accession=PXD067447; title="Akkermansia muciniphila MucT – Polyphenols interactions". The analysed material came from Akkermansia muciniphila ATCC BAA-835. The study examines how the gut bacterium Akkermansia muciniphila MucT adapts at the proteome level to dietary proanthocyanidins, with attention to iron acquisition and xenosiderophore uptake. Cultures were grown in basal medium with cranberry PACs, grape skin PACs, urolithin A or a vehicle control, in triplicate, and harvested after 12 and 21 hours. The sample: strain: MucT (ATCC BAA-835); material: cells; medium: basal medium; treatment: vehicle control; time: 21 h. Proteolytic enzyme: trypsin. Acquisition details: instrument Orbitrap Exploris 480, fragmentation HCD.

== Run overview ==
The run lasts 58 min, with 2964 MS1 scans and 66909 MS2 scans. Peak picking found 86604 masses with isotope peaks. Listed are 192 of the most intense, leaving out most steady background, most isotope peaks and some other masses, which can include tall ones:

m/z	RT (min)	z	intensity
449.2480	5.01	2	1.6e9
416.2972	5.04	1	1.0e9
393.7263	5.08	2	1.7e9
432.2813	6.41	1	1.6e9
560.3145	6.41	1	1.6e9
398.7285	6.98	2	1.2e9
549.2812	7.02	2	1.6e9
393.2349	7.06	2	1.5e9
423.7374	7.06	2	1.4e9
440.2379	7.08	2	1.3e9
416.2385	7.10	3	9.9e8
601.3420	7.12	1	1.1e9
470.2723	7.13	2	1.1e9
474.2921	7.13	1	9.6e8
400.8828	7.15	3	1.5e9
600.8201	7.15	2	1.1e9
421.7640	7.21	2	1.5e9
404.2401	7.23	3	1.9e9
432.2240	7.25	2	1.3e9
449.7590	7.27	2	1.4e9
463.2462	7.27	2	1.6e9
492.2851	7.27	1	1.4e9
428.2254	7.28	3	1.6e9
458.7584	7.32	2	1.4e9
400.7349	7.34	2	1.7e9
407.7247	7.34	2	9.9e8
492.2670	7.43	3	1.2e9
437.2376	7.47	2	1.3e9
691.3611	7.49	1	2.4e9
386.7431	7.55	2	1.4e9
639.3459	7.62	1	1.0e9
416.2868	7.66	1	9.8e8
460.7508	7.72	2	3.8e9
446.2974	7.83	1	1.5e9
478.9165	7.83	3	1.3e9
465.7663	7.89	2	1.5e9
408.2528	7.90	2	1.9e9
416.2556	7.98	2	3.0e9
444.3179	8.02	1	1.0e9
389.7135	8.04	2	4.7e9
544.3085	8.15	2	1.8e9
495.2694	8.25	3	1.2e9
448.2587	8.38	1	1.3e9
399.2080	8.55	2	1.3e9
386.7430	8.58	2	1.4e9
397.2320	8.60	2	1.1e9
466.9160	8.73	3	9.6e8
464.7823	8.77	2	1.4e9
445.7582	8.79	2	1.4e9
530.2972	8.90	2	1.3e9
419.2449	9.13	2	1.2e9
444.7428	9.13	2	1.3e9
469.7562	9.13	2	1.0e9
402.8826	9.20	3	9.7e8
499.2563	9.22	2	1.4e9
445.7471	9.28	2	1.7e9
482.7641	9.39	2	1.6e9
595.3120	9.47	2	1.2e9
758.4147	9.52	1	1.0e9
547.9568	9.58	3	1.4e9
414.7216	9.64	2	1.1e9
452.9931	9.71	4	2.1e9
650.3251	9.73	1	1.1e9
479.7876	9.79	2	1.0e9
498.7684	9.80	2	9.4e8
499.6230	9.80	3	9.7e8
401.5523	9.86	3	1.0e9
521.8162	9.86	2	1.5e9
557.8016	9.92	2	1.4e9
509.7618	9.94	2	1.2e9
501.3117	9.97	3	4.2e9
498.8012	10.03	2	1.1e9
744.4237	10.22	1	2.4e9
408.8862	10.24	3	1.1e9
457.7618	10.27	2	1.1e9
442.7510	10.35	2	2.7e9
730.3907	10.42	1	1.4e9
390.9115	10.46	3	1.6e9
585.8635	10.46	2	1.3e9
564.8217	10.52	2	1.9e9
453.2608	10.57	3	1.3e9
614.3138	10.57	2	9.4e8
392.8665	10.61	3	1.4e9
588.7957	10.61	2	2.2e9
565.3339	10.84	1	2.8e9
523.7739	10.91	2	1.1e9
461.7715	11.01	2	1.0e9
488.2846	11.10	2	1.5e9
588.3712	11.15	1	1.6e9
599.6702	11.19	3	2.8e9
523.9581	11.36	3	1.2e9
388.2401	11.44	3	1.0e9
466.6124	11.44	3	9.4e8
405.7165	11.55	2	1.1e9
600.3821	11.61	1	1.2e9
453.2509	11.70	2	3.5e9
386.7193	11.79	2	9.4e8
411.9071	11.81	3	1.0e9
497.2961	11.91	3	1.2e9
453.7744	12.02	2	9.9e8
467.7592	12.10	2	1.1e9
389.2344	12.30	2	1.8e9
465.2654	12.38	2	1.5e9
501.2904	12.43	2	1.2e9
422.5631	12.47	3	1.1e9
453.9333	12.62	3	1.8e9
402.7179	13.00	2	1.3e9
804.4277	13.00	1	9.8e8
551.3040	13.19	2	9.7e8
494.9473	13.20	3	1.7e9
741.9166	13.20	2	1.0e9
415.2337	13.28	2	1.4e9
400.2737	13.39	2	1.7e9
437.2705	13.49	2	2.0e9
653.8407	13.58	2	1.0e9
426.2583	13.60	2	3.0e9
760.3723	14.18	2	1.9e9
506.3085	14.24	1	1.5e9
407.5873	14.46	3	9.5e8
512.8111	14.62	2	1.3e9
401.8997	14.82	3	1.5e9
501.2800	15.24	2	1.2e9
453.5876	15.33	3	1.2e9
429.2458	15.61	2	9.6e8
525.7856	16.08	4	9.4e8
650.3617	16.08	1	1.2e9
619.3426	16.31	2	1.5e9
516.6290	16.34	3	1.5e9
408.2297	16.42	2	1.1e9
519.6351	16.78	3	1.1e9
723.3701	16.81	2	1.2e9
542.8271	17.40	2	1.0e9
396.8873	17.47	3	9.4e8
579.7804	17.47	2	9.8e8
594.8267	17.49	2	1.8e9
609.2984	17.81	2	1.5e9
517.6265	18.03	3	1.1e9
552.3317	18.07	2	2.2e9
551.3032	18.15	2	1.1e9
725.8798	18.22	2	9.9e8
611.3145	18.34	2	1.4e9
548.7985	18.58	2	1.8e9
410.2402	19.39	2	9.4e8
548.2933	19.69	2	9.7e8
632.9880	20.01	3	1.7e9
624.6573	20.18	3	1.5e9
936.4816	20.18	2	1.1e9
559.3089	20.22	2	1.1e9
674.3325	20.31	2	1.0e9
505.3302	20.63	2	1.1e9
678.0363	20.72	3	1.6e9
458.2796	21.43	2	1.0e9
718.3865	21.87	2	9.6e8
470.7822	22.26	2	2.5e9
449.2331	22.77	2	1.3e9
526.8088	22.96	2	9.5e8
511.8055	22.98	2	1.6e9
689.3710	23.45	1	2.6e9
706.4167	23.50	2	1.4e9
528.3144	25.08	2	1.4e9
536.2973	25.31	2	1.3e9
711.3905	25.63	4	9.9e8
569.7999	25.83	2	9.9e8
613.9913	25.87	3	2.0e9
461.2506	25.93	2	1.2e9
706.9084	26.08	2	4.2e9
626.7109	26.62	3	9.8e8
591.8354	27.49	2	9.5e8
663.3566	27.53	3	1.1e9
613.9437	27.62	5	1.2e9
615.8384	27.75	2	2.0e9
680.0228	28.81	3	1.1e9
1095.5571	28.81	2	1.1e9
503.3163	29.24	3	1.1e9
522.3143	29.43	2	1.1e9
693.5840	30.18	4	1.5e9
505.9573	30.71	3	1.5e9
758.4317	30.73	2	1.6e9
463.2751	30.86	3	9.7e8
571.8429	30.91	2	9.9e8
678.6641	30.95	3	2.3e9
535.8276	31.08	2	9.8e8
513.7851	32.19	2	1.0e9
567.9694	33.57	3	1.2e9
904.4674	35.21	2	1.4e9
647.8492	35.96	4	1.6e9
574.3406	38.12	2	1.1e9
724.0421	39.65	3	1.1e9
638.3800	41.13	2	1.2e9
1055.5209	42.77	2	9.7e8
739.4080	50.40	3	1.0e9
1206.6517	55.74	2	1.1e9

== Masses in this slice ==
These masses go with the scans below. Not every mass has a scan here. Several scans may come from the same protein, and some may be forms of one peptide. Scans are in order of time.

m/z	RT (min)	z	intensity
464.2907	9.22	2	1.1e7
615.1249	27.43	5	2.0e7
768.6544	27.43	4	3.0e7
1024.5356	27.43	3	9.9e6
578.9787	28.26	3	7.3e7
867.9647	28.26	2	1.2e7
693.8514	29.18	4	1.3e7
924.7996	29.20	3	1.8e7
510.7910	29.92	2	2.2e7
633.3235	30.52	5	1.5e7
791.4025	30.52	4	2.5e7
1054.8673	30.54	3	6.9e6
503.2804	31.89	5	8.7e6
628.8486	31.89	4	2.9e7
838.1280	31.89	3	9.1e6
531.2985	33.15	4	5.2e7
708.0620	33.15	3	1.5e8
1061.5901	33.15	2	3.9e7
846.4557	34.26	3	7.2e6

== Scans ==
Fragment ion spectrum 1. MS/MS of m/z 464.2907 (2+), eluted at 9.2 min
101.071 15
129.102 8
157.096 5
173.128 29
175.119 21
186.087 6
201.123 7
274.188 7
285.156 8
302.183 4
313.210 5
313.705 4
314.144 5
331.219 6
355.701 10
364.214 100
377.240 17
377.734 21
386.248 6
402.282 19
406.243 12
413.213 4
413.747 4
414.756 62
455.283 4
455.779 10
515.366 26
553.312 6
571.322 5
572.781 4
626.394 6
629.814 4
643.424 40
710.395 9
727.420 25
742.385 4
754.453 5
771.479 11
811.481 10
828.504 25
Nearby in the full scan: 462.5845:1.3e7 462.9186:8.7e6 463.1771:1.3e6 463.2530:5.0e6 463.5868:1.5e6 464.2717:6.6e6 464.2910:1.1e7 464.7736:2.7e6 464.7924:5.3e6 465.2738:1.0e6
Ions assigned:
414.756	y(7)^2+
643.424	y(5)
515.366	y(4)
828.504	y(7)
377.734	y(6)-NH3^2+
175.119	y(1)
402.282	y(3)
101.071	immonium Q
406.243	y(7)-NH3^2+
771.479	y(6)
455.779	precursor-NH3^2+
811.481	y(7)-NH3
129.102	a(2)
285.156	b(3)
274.188	y(2)
386.248	y(6)^2+
186.087	internal-GQ
626.394	y(5)-NH3
157.096	b(2)
314.144	internal-GQQ
754.453	y(6)-NH3
413.213	b(4)
455.283	precursor-H2O^2+
313.705	y(5)-NH3^2+
Match: VGQQIKVR
Est. probability: 99%
Close rivals: none close

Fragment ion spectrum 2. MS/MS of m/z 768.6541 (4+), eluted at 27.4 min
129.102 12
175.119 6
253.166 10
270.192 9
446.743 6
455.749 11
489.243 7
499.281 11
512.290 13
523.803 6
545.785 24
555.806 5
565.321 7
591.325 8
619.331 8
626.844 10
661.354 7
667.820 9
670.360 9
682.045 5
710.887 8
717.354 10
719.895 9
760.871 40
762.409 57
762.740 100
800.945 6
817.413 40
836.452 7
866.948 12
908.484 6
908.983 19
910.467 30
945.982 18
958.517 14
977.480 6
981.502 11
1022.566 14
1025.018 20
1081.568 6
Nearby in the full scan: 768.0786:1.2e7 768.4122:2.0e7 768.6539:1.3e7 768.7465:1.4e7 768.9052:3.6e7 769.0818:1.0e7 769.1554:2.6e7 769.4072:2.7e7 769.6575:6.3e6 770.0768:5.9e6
Ions assigned:
760.871	y(13)^2+
817.413	y(14)^2+
910.467	y(16)^2+
545.785	y(9)^2+
1025.018	y(19)^2+
945.982	y(17)^2+
512.290	b(8)^2+
866.948	y(15)^2+
455.749	b(7)^2+
981.502	y(18)^2+
253.166	b(2)-NH3
626.844	b(11)^2+
717.354	y(12)^2+
670.360	b(12)^2+
270.192	b(2)
719.895	b(13)^2+
667.820	y(11)^2+
591.325	b(10)^2+
619.331	b(5)
710.887	b(13)-H2O^2+
489.243	y(8)^2+
661.354	b(18)^3+
565.321	y(4)
175.119	y(1)
1081.568	y(20)^2+
977.480	y(8)
446.743	b(7)-H2O^2+
555.806	b(9)^2+
Match: LRPHDKYLSAASVISVEDIPAEDYRAR
Est. probability: 99%
Close rivals: none close

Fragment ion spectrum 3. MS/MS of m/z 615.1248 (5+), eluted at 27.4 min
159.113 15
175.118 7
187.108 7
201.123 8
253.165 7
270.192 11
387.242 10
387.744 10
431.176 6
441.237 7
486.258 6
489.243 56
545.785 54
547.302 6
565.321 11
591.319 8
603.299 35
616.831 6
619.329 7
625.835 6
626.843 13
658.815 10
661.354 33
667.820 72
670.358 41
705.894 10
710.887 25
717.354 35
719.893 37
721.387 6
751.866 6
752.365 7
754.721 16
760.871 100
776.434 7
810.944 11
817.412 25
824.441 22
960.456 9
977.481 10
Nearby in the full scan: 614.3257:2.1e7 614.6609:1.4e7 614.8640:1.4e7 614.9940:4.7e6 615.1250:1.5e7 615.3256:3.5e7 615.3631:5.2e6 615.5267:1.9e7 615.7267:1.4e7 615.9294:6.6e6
The same neutral mass as scan 2, at another charge and at about the same time. Shared peaks include that scan's y(4), y(8), y(8)^2+, y(9)^2+, y(11)^2+, y(12)^2+, y(13)^2+ and y(14)^2+.
Ions assigned:
760.871	y(13)^2+
667.820	y(11)^2+
489.243	y(8)^2+
545.785	y(9)^2+
670.358	b(12)^2+
719.893	b(13)^2+
603.299	y(10)^2+
717.354	y(12)^2+
661.354	b(18)^3+
710.887	b(13)-H2O^2+
817.412	y(14)^2+
159.113	internal-SV-CO
626.843	b(11)^2+
810.944	b(15)-H2O^2+
270.192	b(2)
565.321	y(4)
658.815	y(11)-H2O^2+
977.481	y(8)
960.456	y(8)-NH3
591.319	b(10)^2+
201.123	internal-LS
619.329	b(5)
187.108	internal-SV
776.434	b(14)^2+
253.165	b(2)-NH3
175.118	y(1)
752.365	y(13)-H2O^2+ M+1
431.176	internal-SVED
751.866	y(13)-H2O^2+
Match: LRPHDKYLSAASVISVEDIPAEDYRAR
Est. probability: 99%
Close rivals: none close

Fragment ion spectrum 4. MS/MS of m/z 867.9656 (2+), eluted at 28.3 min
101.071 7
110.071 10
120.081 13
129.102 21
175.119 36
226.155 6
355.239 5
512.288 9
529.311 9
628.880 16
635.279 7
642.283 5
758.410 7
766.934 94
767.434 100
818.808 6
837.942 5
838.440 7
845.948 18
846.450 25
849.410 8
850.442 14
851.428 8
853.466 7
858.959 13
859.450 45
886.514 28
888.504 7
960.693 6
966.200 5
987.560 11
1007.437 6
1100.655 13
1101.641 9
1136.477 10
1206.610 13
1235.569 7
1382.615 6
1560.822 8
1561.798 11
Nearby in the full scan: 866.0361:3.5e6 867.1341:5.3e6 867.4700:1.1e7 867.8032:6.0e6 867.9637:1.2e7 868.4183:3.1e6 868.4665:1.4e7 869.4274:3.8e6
Ions assigned:
767.434	y(12)^2+ M+1
766.934	y(12)^2+
859.450	precursor-NH3^2+
175.119	y(1)
886.514	y(7)
628.880	y(10)^2+
1100.655	y(9)
120.081	immonium F
858.959	precursor-H2O^2+
1206.610	b(10)
987.560	y(8)
529.311	y(4)
512.288	y(4)-NH3
1560.822	b(13)
849.410	b(7)
635.279	b(5)
758.410	y(12)-NH3^2+
226.155	internal-PK
Match: SDFERLTPLFPKER
Est. probability: 99%
Close rivals: none close

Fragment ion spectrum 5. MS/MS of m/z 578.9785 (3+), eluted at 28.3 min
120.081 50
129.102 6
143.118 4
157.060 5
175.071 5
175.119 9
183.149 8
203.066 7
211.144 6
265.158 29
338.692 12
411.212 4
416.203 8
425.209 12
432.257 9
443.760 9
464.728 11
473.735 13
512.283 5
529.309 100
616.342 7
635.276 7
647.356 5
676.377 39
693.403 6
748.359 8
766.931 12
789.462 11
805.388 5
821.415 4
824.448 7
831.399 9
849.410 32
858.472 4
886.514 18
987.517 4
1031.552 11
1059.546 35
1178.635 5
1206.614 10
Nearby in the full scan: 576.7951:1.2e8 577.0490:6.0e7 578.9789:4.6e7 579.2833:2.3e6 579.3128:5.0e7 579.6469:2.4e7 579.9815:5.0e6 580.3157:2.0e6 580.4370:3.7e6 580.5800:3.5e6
Same neutral mass as scan 4, in a different charge state and at about the same time. Shared peaks include scan 4's b(5), b(7), b(10), y(1), y(4), y(7) and y(12)^2+.
Ions assigned:
529.309	y(4)
120.081	immonium F
676.377	y(5)
1059.546	b(9)
849.410	b(7)
265.158	y(4)^2+
886.514	y(7)
473.735	b(8)^2+
766.931	y(12)^2+
338.692	y(5)^2+
425.209	b(7)^2+
789.462	y(6)
464.728	b(8)-H2O^2+
1031.552	a(9)
1206.614	b(10)
175.119	y(1)
432.257	y(3)
443.760	y(7)^2+
831.399	b(7)-H2O
748.359	b(6)
416.203	b(7)-H2O^2+
183.149	internal-PL-CO
824.448	y(13)^2+
203.066	b(2)
635.276	b(5)
211.144	internal-PL
693.403	y(11)^2+
512.283	y(4)-NH3
175.071	a(2)
821.415	a(7)
Match: SDFERLTPLFPKER
Est. probability: 99%
Close rivals: none close

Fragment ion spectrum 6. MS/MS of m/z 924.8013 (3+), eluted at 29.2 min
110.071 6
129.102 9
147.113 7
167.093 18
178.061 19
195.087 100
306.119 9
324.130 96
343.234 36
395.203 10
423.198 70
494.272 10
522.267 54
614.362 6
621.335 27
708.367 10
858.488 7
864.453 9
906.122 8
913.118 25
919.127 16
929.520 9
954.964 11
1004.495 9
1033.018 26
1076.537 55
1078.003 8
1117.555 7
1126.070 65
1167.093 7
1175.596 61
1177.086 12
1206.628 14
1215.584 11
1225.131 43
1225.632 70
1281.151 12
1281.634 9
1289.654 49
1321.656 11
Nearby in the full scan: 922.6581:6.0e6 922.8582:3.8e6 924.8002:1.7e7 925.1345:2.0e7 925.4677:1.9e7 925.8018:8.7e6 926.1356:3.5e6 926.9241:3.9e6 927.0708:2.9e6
Ions assigned:
195.087	b(2)
324.130	b(3)
1225.632	y(22)^2+ M+1
423.198	b(4)
1126.070	y(20)^2+
1175.596	y(21)^2+
1076.537	y(19)^2+
522.267	b(5)
1289.654	y(23)^2+
1225.131	y(22)^2+
343.234	y(3)
621.335	b(6)
1033.018	y(18)^2+
167.093	a(2)
919.127	precursor-NH3^3+
1206.628	y(10)
1281.151	y(23)-NH3^2+
1321.656	y(11)
954.964	y(16)^2+
1215.584	b(22)^2+
494.272	a(5)
708.367	b(7)
395.203	a(4)
129.102	y(1)-H2O
306.119	b(3)-H2O
864.453	b(9)
1004.495	y(17)^2+
929.520	y(8)
147.113	y(1)
1167.093	y(21)-NH3^2+
1117.555	y(20)-NH3^2+
858.488	y(7)
614.362	y(5)
110.071	immonium H
Match: GHEVVVSGVMEQAKDNYAMLRDPVK
Est. probability: 99%
Close rivals: none close

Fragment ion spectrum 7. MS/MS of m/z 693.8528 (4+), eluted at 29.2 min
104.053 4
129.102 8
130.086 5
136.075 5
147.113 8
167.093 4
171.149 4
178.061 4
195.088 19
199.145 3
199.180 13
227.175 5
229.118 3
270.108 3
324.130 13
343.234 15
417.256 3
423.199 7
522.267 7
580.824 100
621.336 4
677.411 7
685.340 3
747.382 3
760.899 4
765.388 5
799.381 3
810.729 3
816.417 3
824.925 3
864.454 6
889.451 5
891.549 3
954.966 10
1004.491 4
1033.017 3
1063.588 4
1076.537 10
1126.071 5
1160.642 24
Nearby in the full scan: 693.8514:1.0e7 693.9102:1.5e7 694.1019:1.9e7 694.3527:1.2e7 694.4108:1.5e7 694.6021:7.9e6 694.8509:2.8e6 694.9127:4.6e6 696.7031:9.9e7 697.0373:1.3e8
Same neutral mass as scan 6, in a different charge state and at about the same time. The peaks in common include scan 6's b(9), y(1), y(3), y(16)^2+, y(17)^2+, y(18)^2+, y(19)^2+ and y(20)^2+.
Ions assigned:
195.088	b(2)
343.234	y(3)
324.130	b(3)
954.966	y(16)^2+
1076.537	y(19)^2+
129.102	y(1)-H2O
147.113	y(1)
423.199	b(4)
522.267	b(5)
864.454	b(9)
889.451	y(15)^2+
765.388	b(8)
1126.071	y(20)^2+
136.075	immonium Y
130.086	y(1)-NH3
167.093	a(2)
104.053	immonium M
621.336	b(6)
171.149	internal-VV-CO
1004.491	y(17)^2+
760.899	y(13)^2+
1033.017	y(18)^2+
810.729	b(22)^3+
824.925	y(14)^2+
747.382	b(8)-H2O
229.118	internal-EV
199.145	internal-VV
816.417	y(14)-NH3^2+
Match: GHEVVVSGVMEQAKDNYAMLRDPVK
Est. probability: 99%
Close rivals: none close
Probable co-eluting peptide: IIPGDTLFLGGKR (2+, m/z 693.91): b(2) 227.175, y(4) 417.256, y(6) 677.411, y(10) 1063.588, y(11) 1160.642

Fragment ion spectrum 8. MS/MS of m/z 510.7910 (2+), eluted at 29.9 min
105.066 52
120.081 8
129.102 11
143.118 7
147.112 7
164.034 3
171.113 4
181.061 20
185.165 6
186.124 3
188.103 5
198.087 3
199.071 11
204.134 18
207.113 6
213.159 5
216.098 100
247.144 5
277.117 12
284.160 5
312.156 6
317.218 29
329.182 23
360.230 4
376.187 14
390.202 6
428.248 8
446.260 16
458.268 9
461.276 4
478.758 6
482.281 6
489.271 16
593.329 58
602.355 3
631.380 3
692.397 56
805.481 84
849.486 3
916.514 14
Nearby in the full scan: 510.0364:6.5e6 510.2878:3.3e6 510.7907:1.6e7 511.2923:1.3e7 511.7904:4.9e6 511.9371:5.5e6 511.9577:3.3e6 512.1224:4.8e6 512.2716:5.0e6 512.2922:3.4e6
Ions assigned:
216.098	b(2)
805.481	y(7)
593.329	y(5)
692.397	y(6)
317.218	y(3)
329.182	b(3)
204.134	y(2)
446.260	y(4)
489.271	internal-LVFE
916.514	y(8)-NH3
376.187	internal-VFE
277.117	internal-FE
199.071	b(2)-NH3
129.102	y(1)-H2O
458.268	y(8)-H2O^2+
428.248	b(4)
120.081	immonium F
147.112	y(1)
143.118	internal-LG-CO
312.156	b(3)-NH3
390.202	internal-FEL
185.165	internal-LV-CO
188.103	a(2)
213.159	internal-LV
247.144	internal-VF
171.113	internal-LG
360.230	internal-LVF
198.087	b(2)-H2O
186.124	y(2)-H2O
Match: SQLVFELGK
Est. probability: 99%
Close rivals: none close

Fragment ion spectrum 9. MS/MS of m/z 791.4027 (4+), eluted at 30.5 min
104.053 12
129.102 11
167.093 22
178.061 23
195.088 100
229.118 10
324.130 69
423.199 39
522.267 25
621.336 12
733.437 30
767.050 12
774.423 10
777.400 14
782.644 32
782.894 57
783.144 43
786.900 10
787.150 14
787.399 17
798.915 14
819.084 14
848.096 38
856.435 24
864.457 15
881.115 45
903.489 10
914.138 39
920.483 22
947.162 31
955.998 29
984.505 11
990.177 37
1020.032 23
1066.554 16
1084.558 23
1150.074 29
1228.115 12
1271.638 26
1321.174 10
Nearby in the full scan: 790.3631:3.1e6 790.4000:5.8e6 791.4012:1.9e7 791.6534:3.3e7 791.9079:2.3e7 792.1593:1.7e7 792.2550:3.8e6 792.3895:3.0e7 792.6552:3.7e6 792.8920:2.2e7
Relative to scan 7, the neutral mass is about 390.20 Da heavier. Recurring here: scan 7's b(2), b(3), b(4), b(5), b(6) and b(9). Shifted by that mass, divided by the ion's charge: scan 7's y(3) to 733.437 (y(6) here), y(13)^2+ to 955.998 (y(16)^2+ here), y(14)^2+ to 1020.032 (y(17)^2+ here), y(15)^2+ to 1084.558 (y(18)^2+ here), y(16)^2+ to 1150.074 (y(19)^2+ here).
Ions assigned:
195.088	b(2)
324.130	b(3)
881.115	y(23)^3+
914.138	y(24)^3+
423.199	b(4)
848.096	y(22)^3+
990.177	y(26)^3+
947.162	y(25)^3+
733.437	y(6)
955.998	y(16)^2+
1150.074	y(19)^2+
1271.638	y(22)^2+
522.267	b(5)
856.435	y(14)^2+
1020.032	y(17)^2+
1084.558	y(18)^2+
167.093	a(2)
920.483	y(15)^2+
787.399	precursor-NH3^4+ M+1
864.457	b(9)
798.915	y(13)^2+
787.150	precursor-NH3^4+
819.084	y(21)^3+
104.053	immonium M
621.336	b(6)
1228.115	y(21)^2+
767.050	y(19)^3+
786.900	precursor-H2O^4+
1321.174	y(23)^2+
229.118	internal-EV
Match: GHEVVVSGVMEQAKDNYAMLRDPVKSFR
Est. probability: 99%
Close rivals: none close

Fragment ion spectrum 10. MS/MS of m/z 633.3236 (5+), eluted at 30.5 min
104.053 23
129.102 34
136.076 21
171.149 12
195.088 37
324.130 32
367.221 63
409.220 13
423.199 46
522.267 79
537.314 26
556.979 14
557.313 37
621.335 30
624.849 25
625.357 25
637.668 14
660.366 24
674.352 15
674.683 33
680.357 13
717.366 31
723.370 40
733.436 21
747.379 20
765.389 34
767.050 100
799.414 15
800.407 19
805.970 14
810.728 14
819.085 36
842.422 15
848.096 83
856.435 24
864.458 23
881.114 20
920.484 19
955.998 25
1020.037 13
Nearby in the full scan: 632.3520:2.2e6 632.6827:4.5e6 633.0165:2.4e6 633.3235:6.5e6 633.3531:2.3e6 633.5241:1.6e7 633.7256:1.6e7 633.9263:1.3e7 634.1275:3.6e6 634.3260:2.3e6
The same neutral mass as scan 9, at another charge and at about the same time. Shared peaks include that scan's y(14)^2+, y(15)^2+, y(16)^2+, y(17)^2+, y(19)^3+, y(21)^3+, y(22)^3+ and y(23)^3+.
Ions assigned:
767.050	y(19)^3+
848.096	y(22)^3+
522.267	b(5)
367.221	y(6)^2+
423.199	b(4)
723.370	y(18)^3+
195.088	b(2)
819.085	y(21)^3+
765.389	b(8)
324.130	b(3)
717.366	b(14)-H2O^2+
621.335	b(6)
537.314	y(4)
625.357	y(10)^2+ M+1
624.849	y(10)^2+
955.998	y(16)^2+
856.435	y(14)^2+
660.366	y(11)^2+
864.458	b(9)
104.053	immonium M
136.076	immonium Y
733.436	y(6)
881.114	y(23)^3+
747.379	b(8)-H2O
920.484	y(15)^2+
810.728	b(22)^3+
637.668	y(16)^3+
680.357	y(17)^3+
1020.037	y(17)^2+
409.220	y(3)
Match: GHEVVVSGVMEQAKDNYAMLRDPVKSFR
Est. probability: 99%
Close rivals: none close

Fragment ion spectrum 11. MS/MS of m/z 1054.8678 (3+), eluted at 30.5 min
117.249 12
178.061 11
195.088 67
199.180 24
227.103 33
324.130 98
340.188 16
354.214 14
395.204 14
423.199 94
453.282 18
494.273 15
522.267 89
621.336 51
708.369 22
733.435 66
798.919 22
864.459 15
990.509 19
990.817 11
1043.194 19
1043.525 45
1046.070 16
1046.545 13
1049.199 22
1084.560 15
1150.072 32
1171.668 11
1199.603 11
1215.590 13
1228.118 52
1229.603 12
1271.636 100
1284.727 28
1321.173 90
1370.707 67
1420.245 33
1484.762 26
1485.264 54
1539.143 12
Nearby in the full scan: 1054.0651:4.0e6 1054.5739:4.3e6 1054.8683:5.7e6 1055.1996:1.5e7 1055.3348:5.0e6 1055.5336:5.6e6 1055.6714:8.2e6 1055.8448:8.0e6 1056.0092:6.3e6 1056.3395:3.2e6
Same neutral mass as scan 10, in a different charge state and at about the same time. The peaks in common include scan 10's b(2), b(3), b(4), b(5), b(6), b(9) and y(6).
Ions assigned:
1271.636	y(22)^2+
324.130	b(3)
423.199	b(4)
1321.173	y(23)^2+
522.267	b(5)
1370.707	y(24)^2+
195.088	b(2)
733.435	y(6)
1485.264	y(26)^2+ M+1
1228.118	y(21)^2+
621.336	b(6)
1420.245	y(25)^2+
1150.072	y(19)^2+
1484.762	y(26)^2+
1049.199	precursor-NH3^3+
708.369	b(7)
798.919	y(13)^2+
864.459	b(9)
494.273	y(8)-NH3^2+
1084.560	y(18)^2+
395.204	a(4)
1215.590	b(22)^2+
1199.603	y(20)^2+
Match: GHEVVVSGVMEQAKDNYAMLRDPVKSFR
Est. probability: 90%
Close rivals: none close

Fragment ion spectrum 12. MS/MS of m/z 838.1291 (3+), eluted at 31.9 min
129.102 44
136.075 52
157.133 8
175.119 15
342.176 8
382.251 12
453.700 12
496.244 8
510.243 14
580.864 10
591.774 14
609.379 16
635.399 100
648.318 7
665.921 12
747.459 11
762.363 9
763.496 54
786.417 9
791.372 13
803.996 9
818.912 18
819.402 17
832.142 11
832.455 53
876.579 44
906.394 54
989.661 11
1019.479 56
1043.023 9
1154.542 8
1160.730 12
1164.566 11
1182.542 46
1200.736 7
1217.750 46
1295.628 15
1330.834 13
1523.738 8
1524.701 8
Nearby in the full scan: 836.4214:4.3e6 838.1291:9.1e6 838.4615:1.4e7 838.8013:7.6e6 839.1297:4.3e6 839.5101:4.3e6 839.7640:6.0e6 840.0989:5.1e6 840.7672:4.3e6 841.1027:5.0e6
Ions assigned:
635.399	y(5)
1019.479	b(9)
763.496	y(6)
906.394	b(8)
832.455	precursor-NH3^3+
136.075	immonium Y
1182.542	b(10)
1217.750	y(11)
876.579	y(7)
818.912	b(15)^2+
609.379	y(11)^2+
175.119	y(1)
1295.628	b(11)
510.243	b(9)^2+
591.774	b(10)^2+
1330.834	y(12)
791.372	b(7)
453.700	b(8)^2+
665.921	y(12)^2+
382.251	y(6)^2+
1160.730	y(10)
747.459	y(13)^2+
989.661	y(8)
580.864	y(10)^2+
803.996	y(14)^2+
762.363	b(14)^2+
342.176	internal-LGGN
1154.542	a(10)
648.318	b(11)^2+
1200.736	y(11)-NH3
Match: SFRTSPDDIYLGGNLIKPLHLR
Est. probability: 99%
Close rivals: none close

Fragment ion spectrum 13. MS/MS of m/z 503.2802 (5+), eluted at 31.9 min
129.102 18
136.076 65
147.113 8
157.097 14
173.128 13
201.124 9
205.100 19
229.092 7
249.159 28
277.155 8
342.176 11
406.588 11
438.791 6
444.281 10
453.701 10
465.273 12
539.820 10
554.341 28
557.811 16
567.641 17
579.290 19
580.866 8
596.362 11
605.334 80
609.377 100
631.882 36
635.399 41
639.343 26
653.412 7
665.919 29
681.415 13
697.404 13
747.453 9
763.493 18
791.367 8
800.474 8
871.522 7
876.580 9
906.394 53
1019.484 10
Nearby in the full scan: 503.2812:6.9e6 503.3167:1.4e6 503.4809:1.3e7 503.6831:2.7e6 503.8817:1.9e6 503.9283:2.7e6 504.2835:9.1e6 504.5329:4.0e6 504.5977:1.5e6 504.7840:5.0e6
The same neutral mass as scan 12, in a different charge state and at about the same time. Shared peaks include scan 12's b(9), y(5), y(6), y(7), y(10)^2+, y(11)^2+, y(12)^2+ and y(13)^2+.
Ions assigned:
609.377	y(11)^2+
136.076	immonium Y
906.394	b(8)
635.399	y(5)
665.919	y(12)^2+
249.159	internal-IY-CO
579.290	b(5)
763.493	y(6)
406.588	y(11)^3+
342.176	internal-LGGN
453.701	b(8)^2+
1019.484	b(9)
444.281	y(12)^3+
747.453	y(13)^2+
876.580	y(7)
791.367	b(7)
580.866	y(10)^2+
277.155	internal-IY
229.092	internal-GGN
438.791	y(7)^2+
Match: SFRTSPDDIYLGGNLIKPLHLR
Est. probability: 90%
Close rivals: none close

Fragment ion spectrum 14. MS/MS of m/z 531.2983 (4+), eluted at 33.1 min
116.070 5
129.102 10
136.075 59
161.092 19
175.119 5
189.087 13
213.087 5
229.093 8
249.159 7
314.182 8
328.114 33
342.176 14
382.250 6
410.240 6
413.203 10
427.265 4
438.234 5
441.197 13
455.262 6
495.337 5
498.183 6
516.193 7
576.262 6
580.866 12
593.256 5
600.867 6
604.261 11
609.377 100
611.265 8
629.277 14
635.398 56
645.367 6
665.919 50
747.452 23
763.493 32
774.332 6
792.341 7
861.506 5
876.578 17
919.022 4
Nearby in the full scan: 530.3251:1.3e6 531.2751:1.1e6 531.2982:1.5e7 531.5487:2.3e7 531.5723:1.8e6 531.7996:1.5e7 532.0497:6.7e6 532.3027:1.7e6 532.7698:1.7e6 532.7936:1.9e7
Relative to scan 13, the neutral mass is about 390.20 Da lighter. Recurring here: scan 13's y(5), y(6), y(7), y(10)^2+, y(11)^2+, y(12)^2+ and y(13)^2+. Moved by the same mass: scan 13's b(5) to 189.087 (b(2) here), b(8) to 516.193 (b(5) here), b(9) to 629.277 (b(6) here).
Ions assigned:
609.377	y(11)^2+
136.075	immonium Y
635.398	y(5)
665.919	y(12)^2+
328.114	internal-PDD
763.493	y(6)
747.452	y(13)^2+
161.092	a(2)
876.578	y(7)
342.176	internal-LGGN
629.277	b(6)
441.197	internal-PDDI
189.087	b(2)
580.866	y(10)^2+
604.261	internal-PDDIY
229.093	internal-GGN
611.265	b(6)-H2O
516.193	b(5)
792.341	b(7)
382.250	y(6)^2+
645.367	y(17)^3+
600.867	y(11)-NH3^2+
774.332	b(7)-H2O
498.183	b(5)-H2O
495.337	y(8)^2+
175.119	y(1)
213.087	internal-PD
861.506	y(15)^2+
919.022	y(16)^2+
Match: TSPDDIYLGGNLIKPLHLR
Est. probability: 99%
Close rivals: none close

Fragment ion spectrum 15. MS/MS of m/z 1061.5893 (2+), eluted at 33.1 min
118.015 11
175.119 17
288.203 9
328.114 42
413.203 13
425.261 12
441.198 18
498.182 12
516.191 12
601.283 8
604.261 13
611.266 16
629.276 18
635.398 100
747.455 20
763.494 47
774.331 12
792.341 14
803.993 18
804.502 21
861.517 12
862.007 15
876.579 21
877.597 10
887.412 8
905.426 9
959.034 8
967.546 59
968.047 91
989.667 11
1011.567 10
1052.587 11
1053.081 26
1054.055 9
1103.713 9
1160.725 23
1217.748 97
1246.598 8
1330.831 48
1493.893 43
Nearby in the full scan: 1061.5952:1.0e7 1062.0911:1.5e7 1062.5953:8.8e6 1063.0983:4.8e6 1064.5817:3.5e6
Same neutral mass as scan 14, in a different charge state and at about the same time. The peaks in common include scan 14's b(5), b(6), b(7), y(1), y(5), y(6), y(7) and y(13)^2+.
Ions assigned:
635.398	y(5)
1217.748	y(11)
968.047	y(17)^2+ M+1
967.546	y(17)^2+
1330.831	y(12)
763.494	y(6)
1493.893	y(13)
328.114	internal-PDD
1053.081	precursor-NH3^2+
1160.725	y(10)
804.502	y(14)^2+ M+1
876.579	y(7)
747.455	y(13)^2+
803.993	y(14)^2+
629.276	b(6)
441.198	internal-PDDI
175.119	y(1)
611.266	b(6)-H2O
792.341	b(7)
604.261	internal-PDDIY
516.191	b(5)
425.261	y(3)
774.331	b(7)-H2O
498.182	b(5)-H2O
989.667	y(8)
1052.587	precursor-H2O^2+
288.203	y(2)
1103.713	y(9)
905.426	b(8)
601.283	a(6)
887.412	b(8)-H2O
1246.598	b(12)
959.034	y(17)-NH3^2+
Match: TSPDDIYLGGNLIKPLHLR
Est. probability: 99%
Close rivals: none close

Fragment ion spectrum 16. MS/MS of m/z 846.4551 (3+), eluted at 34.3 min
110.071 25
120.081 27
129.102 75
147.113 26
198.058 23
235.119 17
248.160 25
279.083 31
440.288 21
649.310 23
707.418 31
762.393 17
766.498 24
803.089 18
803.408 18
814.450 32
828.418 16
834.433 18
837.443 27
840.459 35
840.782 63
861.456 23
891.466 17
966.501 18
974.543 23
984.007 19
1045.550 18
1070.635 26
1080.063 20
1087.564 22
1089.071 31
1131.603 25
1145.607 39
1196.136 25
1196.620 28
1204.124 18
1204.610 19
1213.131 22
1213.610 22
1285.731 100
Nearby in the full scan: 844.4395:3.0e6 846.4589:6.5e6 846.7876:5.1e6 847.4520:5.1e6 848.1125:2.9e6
Ions assigned:
129.102	y(1)-H2O
840.782	precursor-NH3^3+
1145.607	b(21)^2+
840.459	precursor-H2O^3+
1089.071	b(20)^2+
147.113	y(1)
1070.635	y(10)
1196.136	b(22)^2+
248.160	y(2)
649.310	b(11)^2+
1080.063	b(20)-H2O^2+
966.501	b(8)
1045.550	b(19)^2+
Match: RPLNDLQEMAEGLPIRNAASLTK
Est. probability: 90%
Close rivals: none close

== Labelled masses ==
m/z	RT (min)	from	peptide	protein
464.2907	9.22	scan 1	VGQQIKVR	rho
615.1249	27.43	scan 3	LRPHDKYLSAASVISVEDIPAEDYRAR	rho
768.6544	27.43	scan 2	LRPHDKYLSAASVISVEDIPAEDYRAR	rho
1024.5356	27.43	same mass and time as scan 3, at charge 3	LRPHDKYLSAASVISVEDIPAEDYRAR	rho
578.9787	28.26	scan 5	SDFERLTPLFPKER	rho
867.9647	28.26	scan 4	SDFERLTPLFPKER	rho
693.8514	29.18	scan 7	GHEVVVSGVMEQAKDNYAMLRDPVK	rho
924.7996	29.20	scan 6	GHEVVVSGVMEQAKDNYAMLRDPVK	rho
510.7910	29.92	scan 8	SQLVFELGK	rho
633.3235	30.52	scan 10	GHEVVVSGVMEQAKDNYAMLRDPVKSFR	rho
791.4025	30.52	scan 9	GHEVVVSGVMEQAKDNYAMLRDPVKSFR	rho
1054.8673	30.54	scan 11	GHEVVVSGVMEQAKDNYAMLRDPVKSFR	rho
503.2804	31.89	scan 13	SFRTSPDDIYLGGNLIKPLHLR	rho
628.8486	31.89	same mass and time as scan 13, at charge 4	SFRTSPDDIYLGGNLIKPLHLR	rho
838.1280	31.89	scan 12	SFRTSPDDIYLGGNLIKPLHLR	rho
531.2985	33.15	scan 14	TSPDDIYLGGNLIKPLHLR	rho
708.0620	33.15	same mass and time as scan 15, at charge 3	TSPDDIYLGGNLIKPLHLR	rho
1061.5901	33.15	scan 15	TSPDDIYLGGNLIKPLHLR	rho
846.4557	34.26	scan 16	RPLNDLQEMAEGLPIRNAASLTK	rho

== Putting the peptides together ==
- Scans 1, 2, 3, 4, 5, 6, 7, 8, 9, 10, 11, 12, 13, 14, 15 and 16: 9 peptides of Transcription termination factor Rho (rho, B2UR37). These scans cover residues 68-99, 105-159 and 163-203 of its 474 residues.